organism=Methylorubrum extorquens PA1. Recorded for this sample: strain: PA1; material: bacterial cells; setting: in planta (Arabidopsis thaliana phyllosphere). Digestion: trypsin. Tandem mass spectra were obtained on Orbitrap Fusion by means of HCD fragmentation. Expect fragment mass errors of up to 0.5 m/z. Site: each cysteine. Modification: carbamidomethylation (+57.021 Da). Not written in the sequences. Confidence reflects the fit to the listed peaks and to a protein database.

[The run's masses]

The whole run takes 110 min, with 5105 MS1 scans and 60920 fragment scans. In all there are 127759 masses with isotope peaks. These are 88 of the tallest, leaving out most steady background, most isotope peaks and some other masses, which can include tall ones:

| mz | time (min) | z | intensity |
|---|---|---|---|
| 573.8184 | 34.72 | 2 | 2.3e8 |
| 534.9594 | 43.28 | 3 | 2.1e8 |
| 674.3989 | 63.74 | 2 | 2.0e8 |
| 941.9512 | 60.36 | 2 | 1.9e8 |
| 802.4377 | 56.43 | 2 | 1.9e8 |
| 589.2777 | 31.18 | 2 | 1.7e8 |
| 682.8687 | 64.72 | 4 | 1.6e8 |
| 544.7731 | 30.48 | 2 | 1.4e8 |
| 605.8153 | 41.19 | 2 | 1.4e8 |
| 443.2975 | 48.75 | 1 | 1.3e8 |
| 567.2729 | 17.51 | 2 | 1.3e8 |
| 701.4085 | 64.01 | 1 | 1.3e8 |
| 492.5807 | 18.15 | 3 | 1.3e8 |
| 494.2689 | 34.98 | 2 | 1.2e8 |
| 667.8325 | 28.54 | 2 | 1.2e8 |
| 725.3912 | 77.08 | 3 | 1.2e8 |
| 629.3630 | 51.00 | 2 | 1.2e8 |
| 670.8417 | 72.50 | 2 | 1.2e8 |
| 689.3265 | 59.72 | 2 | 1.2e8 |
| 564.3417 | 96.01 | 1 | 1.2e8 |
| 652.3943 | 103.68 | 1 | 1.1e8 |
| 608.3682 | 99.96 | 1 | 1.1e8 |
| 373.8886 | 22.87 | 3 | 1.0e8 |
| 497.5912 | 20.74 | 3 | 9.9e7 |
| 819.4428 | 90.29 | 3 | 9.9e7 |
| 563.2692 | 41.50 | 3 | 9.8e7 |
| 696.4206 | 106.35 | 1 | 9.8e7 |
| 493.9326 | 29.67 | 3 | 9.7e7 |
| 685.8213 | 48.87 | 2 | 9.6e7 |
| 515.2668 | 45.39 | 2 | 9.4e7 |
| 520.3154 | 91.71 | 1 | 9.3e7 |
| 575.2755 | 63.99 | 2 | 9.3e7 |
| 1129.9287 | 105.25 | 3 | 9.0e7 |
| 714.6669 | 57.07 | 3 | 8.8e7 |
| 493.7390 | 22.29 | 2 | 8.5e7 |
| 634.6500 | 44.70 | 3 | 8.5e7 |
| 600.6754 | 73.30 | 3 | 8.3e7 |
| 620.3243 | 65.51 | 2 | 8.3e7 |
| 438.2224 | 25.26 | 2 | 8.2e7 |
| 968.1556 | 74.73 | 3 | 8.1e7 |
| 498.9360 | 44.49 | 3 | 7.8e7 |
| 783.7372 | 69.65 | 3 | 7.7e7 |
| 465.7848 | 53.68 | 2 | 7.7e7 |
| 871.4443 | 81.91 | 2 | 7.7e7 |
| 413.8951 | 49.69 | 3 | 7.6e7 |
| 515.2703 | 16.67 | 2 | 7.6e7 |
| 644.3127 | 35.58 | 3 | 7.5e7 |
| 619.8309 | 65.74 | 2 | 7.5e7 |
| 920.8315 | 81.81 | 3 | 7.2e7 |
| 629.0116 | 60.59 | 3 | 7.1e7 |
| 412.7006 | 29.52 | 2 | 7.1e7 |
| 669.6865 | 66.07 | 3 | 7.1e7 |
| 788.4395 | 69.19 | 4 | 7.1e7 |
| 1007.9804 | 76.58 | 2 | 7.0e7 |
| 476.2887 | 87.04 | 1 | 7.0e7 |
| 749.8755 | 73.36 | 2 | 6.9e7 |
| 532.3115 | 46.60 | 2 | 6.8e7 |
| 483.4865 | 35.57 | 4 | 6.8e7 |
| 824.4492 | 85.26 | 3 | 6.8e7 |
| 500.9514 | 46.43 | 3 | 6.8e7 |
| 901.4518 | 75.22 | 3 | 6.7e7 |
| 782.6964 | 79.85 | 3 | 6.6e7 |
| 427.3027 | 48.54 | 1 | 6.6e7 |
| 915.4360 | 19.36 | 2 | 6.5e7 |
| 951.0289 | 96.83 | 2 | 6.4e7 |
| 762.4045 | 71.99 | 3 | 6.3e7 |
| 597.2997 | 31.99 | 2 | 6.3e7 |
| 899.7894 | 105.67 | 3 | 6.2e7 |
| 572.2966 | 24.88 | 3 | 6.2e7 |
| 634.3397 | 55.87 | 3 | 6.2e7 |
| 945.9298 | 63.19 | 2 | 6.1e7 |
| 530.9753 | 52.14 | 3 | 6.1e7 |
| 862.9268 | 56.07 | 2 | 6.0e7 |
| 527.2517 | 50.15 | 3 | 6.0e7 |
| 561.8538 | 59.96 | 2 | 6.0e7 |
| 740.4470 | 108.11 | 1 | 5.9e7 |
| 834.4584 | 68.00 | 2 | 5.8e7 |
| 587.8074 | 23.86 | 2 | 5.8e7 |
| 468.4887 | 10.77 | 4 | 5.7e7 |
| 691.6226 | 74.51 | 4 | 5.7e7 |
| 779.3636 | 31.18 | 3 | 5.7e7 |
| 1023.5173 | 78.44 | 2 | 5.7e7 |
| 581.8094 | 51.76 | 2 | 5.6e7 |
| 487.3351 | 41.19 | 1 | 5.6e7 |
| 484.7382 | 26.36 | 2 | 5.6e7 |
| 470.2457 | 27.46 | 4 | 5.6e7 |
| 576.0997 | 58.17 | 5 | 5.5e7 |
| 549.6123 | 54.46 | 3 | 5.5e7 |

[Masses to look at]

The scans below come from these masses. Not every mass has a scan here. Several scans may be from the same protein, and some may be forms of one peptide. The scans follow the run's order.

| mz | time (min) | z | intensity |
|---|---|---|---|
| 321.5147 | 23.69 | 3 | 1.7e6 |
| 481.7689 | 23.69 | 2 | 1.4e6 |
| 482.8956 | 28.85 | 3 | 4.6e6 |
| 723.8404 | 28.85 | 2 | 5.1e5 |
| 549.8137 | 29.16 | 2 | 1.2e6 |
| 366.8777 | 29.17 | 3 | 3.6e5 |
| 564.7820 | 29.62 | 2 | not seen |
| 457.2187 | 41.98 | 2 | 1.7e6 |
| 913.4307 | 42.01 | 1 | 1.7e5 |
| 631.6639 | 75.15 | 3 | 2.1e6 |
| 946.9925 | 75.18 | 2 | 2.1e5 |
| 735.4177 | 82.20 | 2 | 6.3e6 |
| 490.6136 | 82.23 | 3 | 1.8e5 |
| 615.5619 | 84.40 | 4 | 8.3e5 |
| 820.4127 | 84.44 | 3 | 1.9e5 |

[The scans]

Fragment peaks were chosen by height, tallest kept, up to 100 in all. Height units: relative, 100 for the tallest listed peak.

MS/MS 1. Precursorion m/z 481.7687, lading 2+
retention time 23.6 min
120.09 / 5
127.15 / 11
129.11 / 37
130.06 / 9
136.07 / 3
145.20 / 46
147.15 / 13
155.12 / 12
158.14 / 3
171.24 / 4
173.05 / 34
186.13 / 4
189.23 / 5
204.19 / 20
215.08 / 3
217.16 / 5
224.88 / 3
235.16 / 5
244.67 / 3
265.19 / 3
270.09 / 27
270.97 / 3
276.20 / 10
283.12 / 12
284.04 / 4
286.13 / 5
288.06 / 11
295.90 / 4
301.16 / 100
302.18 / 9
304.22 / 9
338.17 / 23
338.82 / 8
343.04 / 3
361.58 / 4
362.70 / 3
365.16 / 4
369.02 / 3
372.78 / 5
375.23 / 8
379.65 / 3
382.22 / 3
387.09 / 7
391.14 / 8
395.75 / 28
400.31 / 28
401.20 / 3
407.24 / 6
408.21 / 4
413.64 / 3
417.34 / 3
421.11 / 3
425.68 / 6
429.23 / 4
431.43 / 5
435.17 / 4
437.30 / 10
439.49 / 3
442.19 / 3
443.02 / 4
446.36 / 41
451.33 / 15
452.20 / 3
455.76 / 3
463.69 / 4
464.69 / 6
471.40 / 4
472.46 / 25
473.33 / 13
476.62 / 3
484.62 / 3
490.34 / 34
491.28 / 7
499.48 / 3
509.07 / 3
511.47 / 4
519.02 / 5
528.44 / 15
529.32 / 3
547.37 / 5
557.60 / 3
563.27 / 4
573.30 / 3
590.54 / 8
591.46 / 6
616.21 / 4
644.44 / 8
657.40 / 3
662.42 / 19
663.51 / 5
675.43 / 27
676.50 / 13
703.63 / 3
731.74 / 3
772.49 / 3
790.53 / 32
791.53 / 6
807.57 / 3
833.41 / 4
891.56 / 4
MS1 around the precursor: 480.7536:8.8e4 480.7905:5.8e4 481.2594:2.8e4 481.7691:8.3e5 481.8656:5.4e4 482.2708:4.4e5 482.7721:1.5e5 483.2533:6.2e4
Assigned peaks: y1 +K 147.15, y2 +G 204.19, y3 +P 301.16, y4 +V 400.31, y5 +K 528.44, y6 +F 675.43, y6^2 338.17, y7 +D 790.53, y7^2 395.75, y8 +T 891.56, y8^2 446.36, b2 +AT 173.05, b3 +D 288.06, b4 +F 435.17, b5 +K 563.27, b6 +V 662.42, y1-18 129.11, y2-18 186.13, y3-18 283.12, y7-18 772.49, y8-18^2 437.30, b2-18 155.12, b3-18 270.09, b6-18 644.44, a2 145.20, imm. F 120.09, y4 isotope 401.20, y5 isotope 529.32, b6 isotope 663.51, y6 isotope 676.50, y7 isotope 791.53
Putative IDs: {"ATDFKVPGK": "99%"}
Source protein: Isocitrate dehydrogenase [NADP] (icd, A0A1S1P833, Methylorubrum extorquens)

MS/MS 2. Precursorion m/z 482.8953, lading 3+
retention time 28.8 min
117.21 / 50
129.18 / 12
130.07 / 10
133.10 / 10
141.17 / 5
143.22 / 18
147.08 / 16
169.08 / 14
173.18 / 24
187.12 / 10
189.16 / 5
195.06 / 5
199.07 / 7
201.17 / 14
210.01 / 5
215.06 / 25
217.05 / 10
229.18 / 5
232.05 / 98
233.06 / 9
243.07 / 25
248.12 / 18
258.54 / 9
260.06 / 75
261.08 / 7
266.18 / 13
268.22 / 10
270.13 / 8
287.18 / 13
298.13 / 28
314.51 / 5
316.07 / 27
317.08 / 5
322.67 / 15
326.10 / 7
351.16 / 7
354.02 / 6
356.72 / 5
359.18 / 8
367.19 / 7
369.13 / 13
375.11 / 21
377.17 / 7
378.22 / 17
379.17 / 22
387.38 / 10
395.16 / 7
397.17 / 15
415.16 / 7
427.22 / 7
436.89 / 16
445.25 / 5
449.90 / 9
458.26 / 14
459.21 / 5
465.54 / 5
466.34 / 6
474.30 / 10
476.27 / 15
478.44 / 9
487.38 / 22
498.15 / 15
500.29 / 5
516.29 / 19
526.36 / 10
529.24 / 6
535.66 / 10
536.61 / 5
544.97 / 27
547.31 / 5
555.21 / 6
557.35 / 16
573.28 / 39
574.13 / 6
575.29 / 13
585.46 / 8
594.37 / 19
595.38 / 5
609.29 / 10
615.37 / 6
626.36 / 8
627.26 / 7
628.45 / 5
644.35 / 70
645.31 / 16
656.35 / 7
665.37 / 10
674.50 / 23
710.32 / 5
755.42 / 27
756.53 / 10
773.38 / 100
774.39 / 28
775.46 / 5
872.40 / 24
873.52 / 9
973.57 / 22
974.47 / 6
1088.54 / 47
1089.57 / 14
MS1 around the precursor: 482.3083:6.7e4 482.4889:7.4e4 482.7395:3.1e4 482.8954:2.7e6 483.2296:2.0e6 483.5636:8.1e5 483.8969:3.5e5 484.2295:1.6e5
Assigned peaks: y1 +K 147.08, y2 +T 248.12, y3 +M 379.17, y4 +H 516.29, y5 +G 573.28, y5^2 287.18, y6 +A 644.35, y6^2 322.67, y7 +E 773.38, y7^2 387.38, y8 +V 872.40, y8^2 436.89, y9 +T 973.57, y9^2 487.38, y10 +D 1088.54, y10^2 544.97, y11^2 +V 594.37, y12^2 +C 674.50, b2 +VC 260.06, b3 +V 359.18, b4 +D 474.30, b5 +T 575.29, b9^2 466.34, y5-18 555.21, y6-18 626.36, y7-18 755.42, b6-18 656.35, a2 232.05, a5 547.31, y5 isotope 574.13, y6 isotope 645.31, y7-18 isotope 756.53, y7 isotope 774.39, y8 isotope 873.52, y9 isotope 974.47, y10 isotope 1089.57
Putative IDs: {"VCVDTVEAGHMTK": "99%"}
Source protein: Isocitrate dehydrogenase [NADP] (icd, A0A1S1P833, Methylorubrum extorquens)

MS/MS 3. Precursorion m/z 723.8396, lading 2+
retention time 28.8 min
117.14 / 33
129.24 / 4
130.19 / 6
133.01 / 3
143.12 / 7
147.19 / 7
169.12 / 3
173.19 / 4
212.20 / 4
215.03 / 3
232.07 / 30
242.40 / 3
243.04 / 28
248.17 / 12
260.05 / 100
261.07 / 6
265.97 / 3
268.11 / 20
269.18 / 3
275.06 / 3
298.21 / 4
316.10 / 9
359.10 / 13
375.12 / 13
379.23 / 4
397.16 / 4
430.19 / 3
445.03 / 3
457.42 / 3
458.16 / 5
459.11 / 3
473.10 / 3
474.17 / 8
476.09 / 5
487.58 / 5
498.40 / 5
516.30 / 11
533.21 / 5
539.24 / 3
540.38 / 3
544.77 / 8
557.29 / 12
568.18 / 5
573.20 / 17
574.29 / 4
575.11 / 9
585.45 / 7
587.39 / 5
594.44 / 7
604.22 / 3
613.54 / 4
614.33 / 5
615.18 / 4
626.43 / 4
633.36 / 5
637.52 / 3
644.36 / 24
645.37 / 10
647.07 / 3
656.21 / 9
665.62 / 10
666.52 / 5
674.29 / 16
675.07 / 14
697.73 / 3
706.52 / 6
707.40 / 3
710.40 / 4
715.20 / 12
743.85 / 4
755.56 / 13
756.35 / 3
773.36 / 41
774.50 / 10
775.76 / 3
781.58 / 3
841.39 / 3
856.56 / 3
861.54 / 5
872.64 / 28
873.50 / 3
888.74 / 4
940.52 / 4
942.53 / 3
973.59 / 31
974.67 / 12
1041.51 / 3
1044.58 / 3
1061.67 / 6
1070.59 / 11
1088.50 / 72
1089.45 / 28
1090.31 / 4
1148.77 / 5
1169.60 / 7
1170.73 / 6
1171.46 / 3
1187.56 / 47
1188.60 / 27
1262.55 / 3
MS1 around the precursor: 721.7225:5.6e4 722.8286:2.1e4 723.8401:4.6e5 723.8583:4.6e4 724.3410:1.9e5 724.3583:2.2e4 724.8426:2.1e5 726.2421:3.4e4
The same neutral mass as scan 2, at another charge and at about the same time. Shared peaks include that scan's y3, y4, y5, y6, y7, y9, y10 and y10^2.
Assigned peaks: y1 +K 147.19, y2 +T 248.17, y3 +M 379.23, y4 +H 516.30, y5 +G 573.20, y6 +A 644.36, y7 +E 773.36, y9 +TV 973.59, y10 +D 1088.50, y10^2 544.77, y11 +V 1187.56, b2 +VC 260.05, b3 +V 359.10, b4 +D 474.17, b5 +T 575.11, b6 +V 674.29, y10-18 1070.59, y11-18 1169.60, b2-17 243.04, b5-18 557.29, b6-18 656.21, a2 232.07, y5 isotope 574.29, y6 isotope 645.37, y7 isotope 774.50, y9 isotope 974.67, y10 isotope 1089.45, y11-18 isotope 1170.73, y11 isotope 1188.60
Putative IDs: {"VCVDTVEAGHMTK": "99%"}
Source protein: Isocitrate dehydrogenase [NADP] (icd, A0A1S1P833, Methylorubrum extorquens)

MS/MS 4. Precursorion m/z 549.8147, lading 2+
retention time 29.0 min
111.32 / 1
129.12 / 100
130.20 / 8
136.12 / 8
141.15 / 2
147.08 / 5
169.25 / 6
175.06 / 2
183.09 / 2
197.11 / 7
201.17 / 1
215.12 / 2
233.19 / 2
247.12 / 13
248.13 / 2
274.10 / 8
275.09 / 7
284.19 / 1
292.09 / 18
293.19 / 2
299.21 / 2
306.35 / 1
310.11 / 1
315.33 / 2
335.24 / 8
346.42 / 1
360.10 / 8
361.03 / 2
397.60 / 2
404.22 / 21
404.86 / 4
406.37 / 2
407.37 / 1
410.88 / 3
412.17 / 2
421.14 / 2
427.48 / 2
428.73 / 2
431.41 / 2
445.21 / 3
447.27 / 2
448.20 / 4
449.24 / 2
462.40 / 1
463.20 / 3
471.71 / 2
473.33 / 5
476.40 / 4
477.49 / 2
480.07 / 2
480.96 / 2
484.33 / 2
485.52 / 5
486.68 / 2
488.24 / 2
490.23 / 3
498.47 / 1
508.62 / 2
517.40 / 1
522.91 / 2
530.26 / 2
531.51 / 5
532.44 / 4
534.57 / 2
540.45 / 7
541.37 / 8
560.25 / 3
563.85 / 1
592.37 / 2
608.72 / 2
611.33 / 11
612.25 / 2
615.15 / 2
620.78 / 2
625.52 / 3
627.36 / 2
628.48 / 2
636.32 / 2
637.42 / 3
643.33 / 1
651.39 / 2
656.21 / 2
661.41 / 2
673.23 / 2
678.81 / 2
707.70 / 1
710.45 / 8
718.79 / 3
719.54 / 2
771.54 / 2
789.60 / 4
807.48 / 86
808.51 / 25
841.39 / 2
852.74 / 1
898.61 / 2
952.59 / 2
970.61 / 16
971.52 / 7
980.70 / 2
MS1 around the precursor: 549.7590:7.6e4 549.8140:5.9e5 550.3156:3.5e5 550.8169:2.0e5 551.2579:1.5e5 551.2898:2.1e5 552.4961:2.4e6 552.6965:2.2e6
Assigned peaks: y1 +K 147.08, y3 +ST 335.24, y4 +L 448.20, y5 +Y 611.33, y6 +V 710.45, y7 +P 807.48, y7^2 404.22, y8 +Y 970.61, b2 +KY 292.09, b4 +PV 488.24, b5 +Y 651.39, y1-18 129.12, b2-18 274.10, imm. Y 136.12, y4 isotope 449.24, y5 isotope 612.25, y7 isotope 808.51, y8 isotope 971.52
Putative IDs: {"KYPVYLSTK": "99%"}
Source protein: Isocitrate dehydrogenase [NADP] (icd, A0A1S1P833, Methylorubrum extorquens)

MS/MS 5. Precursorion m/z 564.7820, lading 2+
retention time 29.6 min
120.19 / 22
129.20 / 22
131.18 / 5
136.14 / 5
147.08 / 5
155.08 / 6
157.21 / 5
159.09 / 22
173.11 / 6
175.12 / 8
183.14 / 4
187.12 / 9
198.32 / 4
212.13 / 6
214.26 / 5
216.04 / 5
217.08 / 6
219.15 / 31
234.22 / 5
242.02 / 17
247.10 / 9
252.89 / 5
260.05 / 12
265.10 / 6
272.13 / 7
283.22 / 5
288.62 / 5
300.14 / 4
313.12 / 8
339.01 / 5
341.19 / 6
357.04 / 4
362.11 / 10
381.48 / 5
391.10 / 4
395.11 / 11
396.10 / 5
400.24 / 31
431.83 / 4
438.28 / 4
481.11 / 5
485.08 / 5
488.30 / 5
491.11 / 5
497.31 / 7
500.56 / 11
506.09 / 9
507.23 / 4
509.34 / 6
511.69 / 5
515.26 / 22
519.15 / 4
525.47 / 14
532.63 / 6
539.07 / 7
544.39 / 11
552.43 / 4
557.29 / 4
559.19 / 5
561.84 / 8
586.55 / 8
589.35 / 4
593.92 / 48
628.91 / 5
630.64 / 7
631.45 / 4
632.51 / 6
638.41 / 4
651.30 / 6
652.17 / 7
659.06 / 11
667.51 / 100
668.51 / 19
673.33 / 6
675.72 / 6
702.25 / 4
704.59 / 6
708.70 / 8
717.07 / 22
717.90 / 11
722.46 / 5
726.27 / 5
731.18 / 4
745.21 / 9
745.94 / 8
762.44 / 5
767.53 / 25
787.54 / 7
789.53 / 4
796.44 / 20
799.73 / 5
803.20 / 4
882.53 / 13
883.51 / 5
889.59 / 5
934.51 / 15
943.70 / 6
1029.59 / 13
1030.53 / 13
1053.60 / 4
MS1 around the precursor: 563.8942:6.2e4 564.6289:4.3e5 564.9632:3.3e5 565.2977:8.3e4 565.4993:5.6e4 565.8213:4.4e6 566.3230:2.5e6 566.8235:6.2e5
Assigned peaks: y1 +K 147.08, y2 +S 234.22, y4 +FK 509.34, y5 +E 638.41, y7 +DE 882.53, y8 +F 1029.59, y8^2 515.26, b2 +VF 247.10, b3 +D 362.11, y1-18 129.20, a2 219.15, y6 or b6 767.53, imm. F 120.19, y7 isotope 883.51
Putative IDs: {"VFDEEFKSK": "99%"}
Source protein: Isocitrate dehydrogenase [NADP] (icd, A0A1S1P833, Methylorubrum extorquens)

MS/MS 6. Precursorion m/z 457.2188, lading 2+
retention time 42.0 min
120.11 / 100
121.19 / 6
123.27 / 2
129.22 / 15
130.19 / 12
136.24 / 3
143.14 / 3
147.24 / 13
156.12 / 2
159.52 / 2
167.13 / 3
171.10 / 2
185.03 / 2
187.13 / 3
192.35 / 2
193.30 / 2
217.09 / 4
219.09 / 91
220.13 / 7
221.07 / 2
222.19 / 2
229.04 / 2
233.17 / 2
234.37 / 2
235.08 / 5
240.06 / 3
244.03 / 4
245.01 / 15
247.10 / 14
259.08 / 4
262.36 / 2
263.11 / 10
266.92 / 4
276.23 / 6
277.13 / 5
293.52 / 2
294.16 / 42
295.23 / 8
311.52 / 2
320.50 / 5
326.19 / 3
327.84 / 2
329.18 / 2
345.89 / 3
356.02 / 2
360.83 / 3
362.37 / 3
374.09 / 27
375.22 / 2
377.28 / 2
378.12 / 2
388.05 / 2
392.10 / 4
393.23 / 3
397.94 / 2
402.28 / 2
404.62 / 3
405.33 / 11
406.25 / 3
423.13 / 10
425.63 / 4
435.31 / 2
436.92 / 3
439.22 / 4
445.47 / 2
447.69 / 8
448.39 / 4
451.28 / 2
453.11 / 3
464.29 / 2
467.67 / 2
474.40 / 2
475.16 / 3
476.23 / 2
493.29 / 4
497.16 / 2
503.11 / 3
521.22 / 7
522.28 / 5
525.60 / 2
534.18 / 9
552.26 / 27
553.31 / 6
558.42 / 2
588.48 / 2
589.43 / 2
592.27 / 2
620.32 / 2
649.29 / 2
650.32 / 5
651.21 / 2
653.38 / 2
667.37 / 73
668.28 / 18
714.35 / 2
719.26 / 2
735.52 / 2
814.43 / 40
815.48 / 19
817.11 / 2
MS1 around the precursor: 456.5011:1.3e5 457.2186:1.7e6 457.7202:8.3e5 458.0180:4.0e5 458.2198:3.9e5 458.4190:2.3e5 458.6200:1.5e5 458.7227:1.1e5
Relative to scan 5, this peptide measures about 215.13 Da lighter. The peaks in common include scan 5's b2 and y1. Moved by the same mass: that scan's y4 to 294.16 (y2 here), y5 to 423.13 (y3 here), y7 to 667.37 (y5 here), y8 to 814.43 (y6 here).
Assigned peaks: y1 +K 147.24, y2 +F 294.16, y3 +E 423.13, y4 +E 552.26, y5 +D 667.37, y6 +F 814.43, b2 +VF 247.10, y1-18 129.22, y3-18 405.33, y4-18 534.18, a2 219.09, imm. F 120.11, y4 isotope 553.31, y5 isotope 668.28, y6 isotope 815.48
Putative IDs: {"VFDEEFK": "99%"}
Source protein: Isocitrate dehydrogenase [NADP] (icd, A0A1S1P833, Methylorubrum extorquens)

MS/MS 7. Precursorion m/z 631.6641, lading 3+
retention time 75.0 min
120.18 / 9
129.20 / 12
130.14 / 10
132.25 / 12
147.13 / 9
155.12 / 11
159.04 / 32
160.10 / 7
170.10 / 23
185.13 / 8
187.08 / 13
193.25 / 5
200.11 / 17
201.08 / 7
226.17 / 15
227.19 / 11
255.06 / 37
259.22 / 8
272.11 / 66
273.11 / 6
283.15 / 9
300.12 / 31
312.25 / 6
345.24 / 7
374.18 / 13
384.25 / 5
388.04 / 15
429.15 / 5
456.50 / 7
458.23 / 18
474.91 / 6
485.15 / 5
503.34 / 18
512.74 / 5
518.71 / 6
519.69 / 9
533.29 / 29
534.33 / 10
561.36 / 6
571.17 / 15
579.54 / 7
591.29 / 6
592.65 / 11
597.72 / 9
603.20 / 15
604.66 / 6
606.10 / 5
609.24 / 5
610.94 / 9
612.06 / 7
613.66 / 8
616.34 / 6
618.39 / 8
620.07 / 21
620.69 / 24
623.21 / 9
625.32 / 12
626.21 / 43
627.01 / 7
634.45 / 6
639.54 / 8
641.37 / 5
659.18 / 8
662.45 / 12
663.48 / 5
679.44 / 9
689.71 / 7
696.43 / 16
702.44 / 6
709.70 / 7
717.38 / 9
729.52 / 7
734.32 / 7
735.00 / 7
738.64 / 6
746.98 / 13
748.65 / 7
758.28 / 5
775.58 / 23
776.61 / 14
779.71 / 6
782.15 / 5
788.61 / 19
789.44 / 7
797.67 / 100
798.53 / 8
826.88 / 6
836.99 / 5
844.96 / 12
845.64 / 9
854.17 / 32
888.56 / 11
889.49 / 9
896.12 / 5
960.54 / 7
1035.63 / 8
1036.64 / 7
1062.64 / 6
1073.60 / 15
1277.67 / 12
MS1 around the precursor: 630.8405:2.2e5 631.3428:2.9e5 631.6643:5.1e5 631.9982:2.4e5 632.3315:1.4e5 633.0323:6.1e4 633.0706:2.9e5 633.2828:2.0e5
Assigned peaks: y1 +K 147.13, y3 +NL 374.18, y4 +E 503.34, y5 +D 618.39, y6 +V 717.38, y8 +DK 960.54, y9 +L 1073.60, y10^2 +F 610.94, y11 +G 1277.67, y11^2 639.54, y13^2 +TN 746.98, y14^2 +T 797.67, y15^2 +L 854.17, b2 +WL 300.12, b5 +TTN 616.34, y14-18^2 788.61, b8-18^2 458.23, a2 272.11, y7 or y15-17^2 845.64, imm. F 120.18, imm. W 159.04
Putative IDs: {"WLTTNGFLDKVDENLK": "99%"}
Source protein: Isocitrate dehydrogenase [NADP] (icd, A0A1S1P833, Methylorubrum extorquens)

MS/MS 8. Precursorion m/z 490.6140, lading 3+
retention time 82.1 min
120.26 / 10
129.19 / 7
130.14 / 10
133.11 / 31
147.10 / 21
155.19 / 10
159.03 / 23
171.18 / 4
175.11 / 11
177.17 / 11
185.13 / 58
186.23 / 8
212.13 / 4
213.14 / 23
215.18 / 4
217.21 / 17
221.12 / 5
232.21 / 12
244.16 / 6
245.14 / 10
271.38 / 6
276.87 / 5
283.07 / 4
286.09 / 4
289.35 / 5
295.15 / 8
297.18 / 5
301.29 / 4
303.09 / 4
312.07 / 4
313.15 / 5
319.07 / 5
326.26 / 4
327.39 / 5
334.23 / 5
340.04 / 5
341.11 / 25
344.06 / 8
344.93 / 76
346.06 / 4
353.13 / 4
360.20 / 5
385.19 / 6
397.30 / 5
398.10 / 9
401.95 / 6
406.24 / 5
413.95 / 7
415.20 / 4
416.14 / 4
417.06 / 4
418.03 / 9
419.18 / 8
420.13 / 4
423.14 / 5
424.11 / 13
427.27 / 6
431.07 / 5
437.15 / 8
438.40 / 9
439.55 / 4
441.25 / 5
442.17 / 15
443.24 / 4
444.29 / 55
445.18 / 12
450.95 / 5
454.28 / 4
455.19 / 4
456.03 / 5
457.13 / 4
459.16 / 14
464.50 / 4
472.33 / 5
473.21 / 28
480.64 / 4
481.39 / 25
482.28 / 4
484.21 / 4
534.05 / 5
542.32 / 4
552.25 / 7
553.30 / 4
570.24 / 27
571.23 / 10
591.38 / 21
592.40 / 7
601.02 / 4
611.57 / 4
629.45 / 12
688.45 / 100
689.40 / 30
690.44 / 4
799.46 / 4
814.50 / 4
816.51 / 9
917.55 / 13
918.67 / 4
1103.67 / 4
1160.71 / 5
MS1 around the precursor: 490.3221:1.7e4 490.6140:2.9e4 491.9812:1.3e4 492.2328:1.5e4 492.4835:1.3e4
Assigned peaks: y1 +R 175.11, y2 +G 232.21, y4 +VI 444.29, y5 +F 591.38, y6 +P 688.45, y6^2 344.93, y7 +Q 816.51, y8 +T 917.55, y8^2 459.16, y9 +W 1103.67, y10 +G 1160.71, y11^2 +P 629.45, b2 +LV 213.14, y4-17 427.27, a2 185.13, imm. W 159.03, y4 isotope 445.18, y5 isotope 592.40, y6 isotope 689.40, y8 isotope 918.67
Putative IDs: {"LVPGWTQPFVIGR": "99%"}
Source protein: Isocitrate dehydrogenase [NADP] (icd, A0A1S1P833, Methylorubrum extorquens)

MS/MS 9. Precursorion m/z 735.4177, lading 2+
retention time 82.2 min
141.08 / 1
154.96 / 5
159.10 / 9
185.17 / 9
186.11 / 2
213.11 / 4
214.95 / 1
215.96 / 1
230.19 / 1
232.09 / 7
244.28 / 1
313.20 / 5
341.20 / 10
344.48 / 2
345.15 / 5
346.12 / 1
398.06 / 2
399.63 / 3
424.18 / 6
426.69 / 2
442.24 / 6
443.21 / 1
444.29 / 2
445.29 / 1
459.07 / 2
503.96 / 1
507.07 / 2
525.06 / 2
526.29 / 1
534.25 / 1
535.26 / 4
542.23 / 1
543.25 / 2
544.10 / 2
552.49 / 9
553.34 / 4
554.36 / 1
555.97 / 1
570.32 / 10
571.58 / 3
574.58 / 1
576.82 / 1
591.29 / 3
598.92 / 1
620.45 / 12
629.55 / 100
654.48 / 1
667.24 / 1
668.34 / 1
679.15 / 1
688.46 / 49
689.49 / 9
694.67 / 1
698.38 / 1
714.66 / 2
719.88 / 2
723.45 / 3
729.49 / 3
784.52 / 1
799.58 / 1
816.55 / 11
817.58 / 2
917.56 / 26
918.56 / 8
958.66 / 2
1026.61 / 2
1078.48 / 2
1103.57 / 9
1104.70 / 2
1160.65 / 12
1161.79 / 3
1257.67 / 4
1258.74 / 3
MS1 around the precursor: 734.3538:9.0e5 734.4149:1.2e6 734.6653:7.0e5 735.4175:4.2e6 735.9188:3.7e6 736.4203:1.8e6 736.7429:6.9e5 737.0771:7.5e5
Same neutral mass as scan 8, at another charge and at about the same time. Recurring here: scan 8's y4, y5, y6, y7, y8, y9, y10 and y11^2.
Assigned peaks: y2 +GR 232.09, y3 +I 345.15, y4 +V 444.29, y5 +F 591.29, y6 +P 688.46, y7 +Q 816.55, y8 +T 917.56, y9 +W 1103.57, y9^2 552.49, y10 +G 1160.65, y11 +P 1257.67, y11^2 629.55, b2 +LV 213.11, b5 +PGW 553.34, b9 1026.61, y11-18^2 620.45, b5-18 535.26, a2 185.17, imm. W 159.10, b5 isotope 554.36, y6 isotope 689.49, y7 isotope 817.58, y8 isotope 918.56, y9 isotope 1104.70, y10 isotope 1161.79, y11 isotope 1258.74
Putative IDs: {"LVPGWTQPFVIGR": "99%"}
Source protein: Isocitrate dehydrogenase [NADP] (icd, A0A1S1P833, Methylorubrum extorquens)

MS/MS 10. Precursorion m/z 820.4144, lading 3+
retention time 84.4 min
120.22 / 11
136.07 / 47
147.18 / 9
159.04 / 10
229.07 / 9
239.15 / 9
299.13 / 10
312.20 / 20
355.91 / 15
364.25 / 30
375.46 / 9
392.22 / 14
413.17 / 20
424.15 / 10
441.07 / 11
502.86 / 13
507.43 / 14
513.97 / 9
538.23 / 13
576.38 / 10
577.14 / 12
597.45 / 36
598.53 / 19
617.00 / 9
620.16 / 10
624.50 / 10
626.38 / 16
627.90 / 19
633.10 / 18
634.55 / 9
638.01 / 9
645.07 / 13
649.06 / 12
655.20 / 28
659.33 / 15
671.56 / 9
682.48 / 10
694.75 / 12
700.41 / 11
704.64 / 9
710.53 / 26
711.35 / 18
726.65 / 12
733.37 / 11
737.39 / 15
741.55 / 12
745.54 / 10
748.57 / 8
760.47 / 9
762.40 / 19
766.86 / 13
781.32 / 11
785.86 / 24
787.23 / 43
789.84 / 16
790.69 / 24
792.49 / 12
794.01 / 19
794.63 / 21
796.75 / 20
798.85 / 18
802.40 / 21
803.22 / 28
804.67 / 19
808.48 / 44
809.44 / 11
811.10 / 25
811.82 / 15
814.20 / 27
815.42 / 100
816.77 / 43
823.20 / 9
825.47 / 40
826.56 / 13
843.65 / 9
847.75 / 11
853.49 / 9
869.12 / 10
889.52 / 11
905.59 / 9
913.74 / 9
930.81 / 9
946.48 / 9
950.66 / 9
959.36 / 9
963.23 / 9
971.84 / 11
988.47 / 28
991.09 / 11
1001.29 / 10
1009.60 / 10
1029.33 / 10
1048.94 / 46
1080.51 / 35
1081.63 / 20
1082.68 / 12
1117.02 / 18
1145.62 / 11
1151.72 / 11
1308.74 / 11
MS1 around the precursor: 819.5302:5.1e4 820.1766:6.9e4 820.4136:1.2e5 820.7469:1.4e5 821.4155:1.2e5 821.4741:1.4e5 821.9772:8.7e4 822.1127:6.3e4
Assigned peaks: y2 +HR 312.20, y6 710.53, y6^2 355.91, y7 +D 825.47, y8 +Y 988.47, y13^2 804.67, y17^2 1048.94, y18^2 +H 1117.02, b3 +LIH 364.25, b6 +PYL 737.39, b9 +DLD 1080.51, b11 +LD 1308.74, b10^2 or y5 597.45, imm. Y 136.07, y7 isotope 826.56, b9 isotope 1081.63
Putative IDs: {"LIHPYLDLDLDYYDLGVEHR": "99%"}
Source protein: Isocitrate dehydrogenase [NADP] (icd, A0A1S1P833, Methylorubrum extorquens)

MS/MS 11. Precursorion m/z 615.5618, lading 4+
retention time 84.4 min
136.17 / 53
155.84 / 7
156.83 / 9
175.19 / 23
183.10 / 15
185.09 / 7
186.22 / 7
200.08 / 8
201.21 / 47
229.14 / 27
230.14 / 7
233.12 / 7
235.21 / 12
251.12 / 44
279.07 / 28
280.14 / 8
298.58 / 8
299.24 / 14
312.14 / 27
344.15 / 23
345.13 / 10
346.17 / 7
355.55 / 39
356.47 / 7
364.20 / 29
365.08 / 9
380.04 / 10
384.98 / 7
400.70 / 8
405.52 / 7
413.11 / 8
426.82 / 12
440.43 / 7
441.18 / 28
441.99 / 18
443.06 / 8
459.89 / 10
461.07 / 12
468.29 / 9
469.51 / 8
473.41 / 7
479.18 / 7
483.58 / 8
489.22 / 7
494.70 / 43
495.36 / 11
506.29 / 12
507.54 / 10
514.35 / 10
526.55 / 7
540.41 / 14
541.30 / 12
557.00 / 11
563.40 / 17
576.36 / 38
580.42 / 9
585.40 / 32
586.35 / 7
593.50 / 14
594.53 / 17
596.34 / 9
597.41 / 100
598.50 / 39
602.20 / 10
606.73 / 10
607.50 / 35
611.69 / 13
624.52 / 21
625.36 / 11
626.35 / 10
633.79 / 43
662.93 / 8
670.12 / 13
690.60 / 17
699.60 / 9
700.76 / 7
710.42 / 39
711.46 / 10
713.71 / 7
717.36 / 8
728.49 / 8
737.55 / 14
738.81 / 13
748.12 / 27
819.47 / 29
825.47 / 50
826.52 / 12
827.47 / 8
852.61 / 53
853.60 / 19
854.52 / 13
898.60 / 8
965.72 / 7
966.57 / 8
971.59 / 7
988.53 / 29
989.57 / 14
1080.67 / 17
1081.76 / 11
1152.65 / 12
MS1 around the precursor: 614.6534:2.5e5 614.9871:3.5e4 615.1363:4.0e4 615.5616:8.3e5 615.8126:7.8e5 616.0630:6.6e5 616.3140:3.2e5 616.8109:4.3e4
Same neutral mass as scan 10, at another charge and at about the same time. The peaks in common include scan 10's b3, b6, b9, y2, y6, y7 and y8.
Assigned peaks: y1 +R 175.19, y2 +H 312.14, y2^2 156.83, y3 +E 441.18, y4 +V 540.41, y5^2 +G 299.24, y6 +L 710.42, y7 +D 825.47, y8 +Y 988.53, y8^2 494.70, y9^2 +Y 576.36, y10^2 +D 633.79, y11^2 +L 690.60, y12^2 +D 748.12, y17^3 699.60, b3 +LIH 364.20, b5 +PY 624.52, b6 +L 737.55, b7 +D 852.61, b7^2 426.82, b8 +L 965.72, b8^2 483.58, b9 +D 1080.67, y8-17 971.59, y5 or b10^2 597.41, imm. Y 136.17, b3 isotope 365.08, b5 isotope 625.36, y6 isotope 711.46, y7 isotope 826.52, b7 isotope 853.60, y8 isotope 989.57, b9 isotope 1081.76
Putative IDs: {"LIHPYLDLDLDYYDLGVEHR": "99%"}
Source protein: Isocitrate dehydrogenase [NADP] (icd, A0A1S1P833, Methylorubrum extorquens)

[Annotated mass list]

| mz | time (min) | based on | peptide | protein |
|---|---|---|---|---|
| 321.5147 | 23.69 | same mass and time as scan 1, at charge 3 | ATDFKVPGK | icd |
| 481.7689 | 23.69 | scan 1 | ATDFKVPGK | icd |
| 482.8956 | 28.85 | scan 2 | VCVDTVEAGHMTK | icd |
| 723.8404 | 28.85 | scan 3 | VCVDTVEAGHMTK | icd |
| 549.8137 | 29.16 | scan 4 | KYPVYLSTK | icd |
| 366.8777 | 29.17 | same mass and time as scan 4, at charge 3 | KYPVYLSTK | icd |
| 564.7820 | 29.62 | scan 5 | VFDEEFKSK | icd |
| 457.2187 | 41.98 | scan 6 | VFDEEFK | icd |
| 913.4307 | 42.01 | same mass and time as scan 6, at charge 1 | VFDEEFK | icd |
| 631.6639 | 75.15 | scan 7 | WLTTNGFLDKVDENLK | icd |
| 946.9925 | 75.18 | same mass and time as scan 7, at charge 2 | WLTTNGFLDKVDENLK | icd |
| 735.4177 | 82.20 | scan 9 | LVPGWTQPFVIGR | icd |
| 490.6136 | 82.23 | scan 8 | LVPGWTQPFVIGR | icd |
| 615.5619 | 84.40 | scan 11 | LIHPYLDLDLDYYDLGVEHR | icd |
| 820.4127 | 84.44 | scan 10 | LIHPYLDLDLDYYDLGVEHR | icd |

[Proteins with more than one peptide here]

- Scans 1, 2, 3, 4, 5, 6, 7, 8, 9, 10 and 11: 8 peptides of Isocitrate dehydrogenase [NADP] (icd, A0A1S1P833, Methylorubrum extorquens). These scans cover residues 30-49, 120-132, 141-149, 202-210, 228-236, 360-372 and 384-399 of its 404 residues.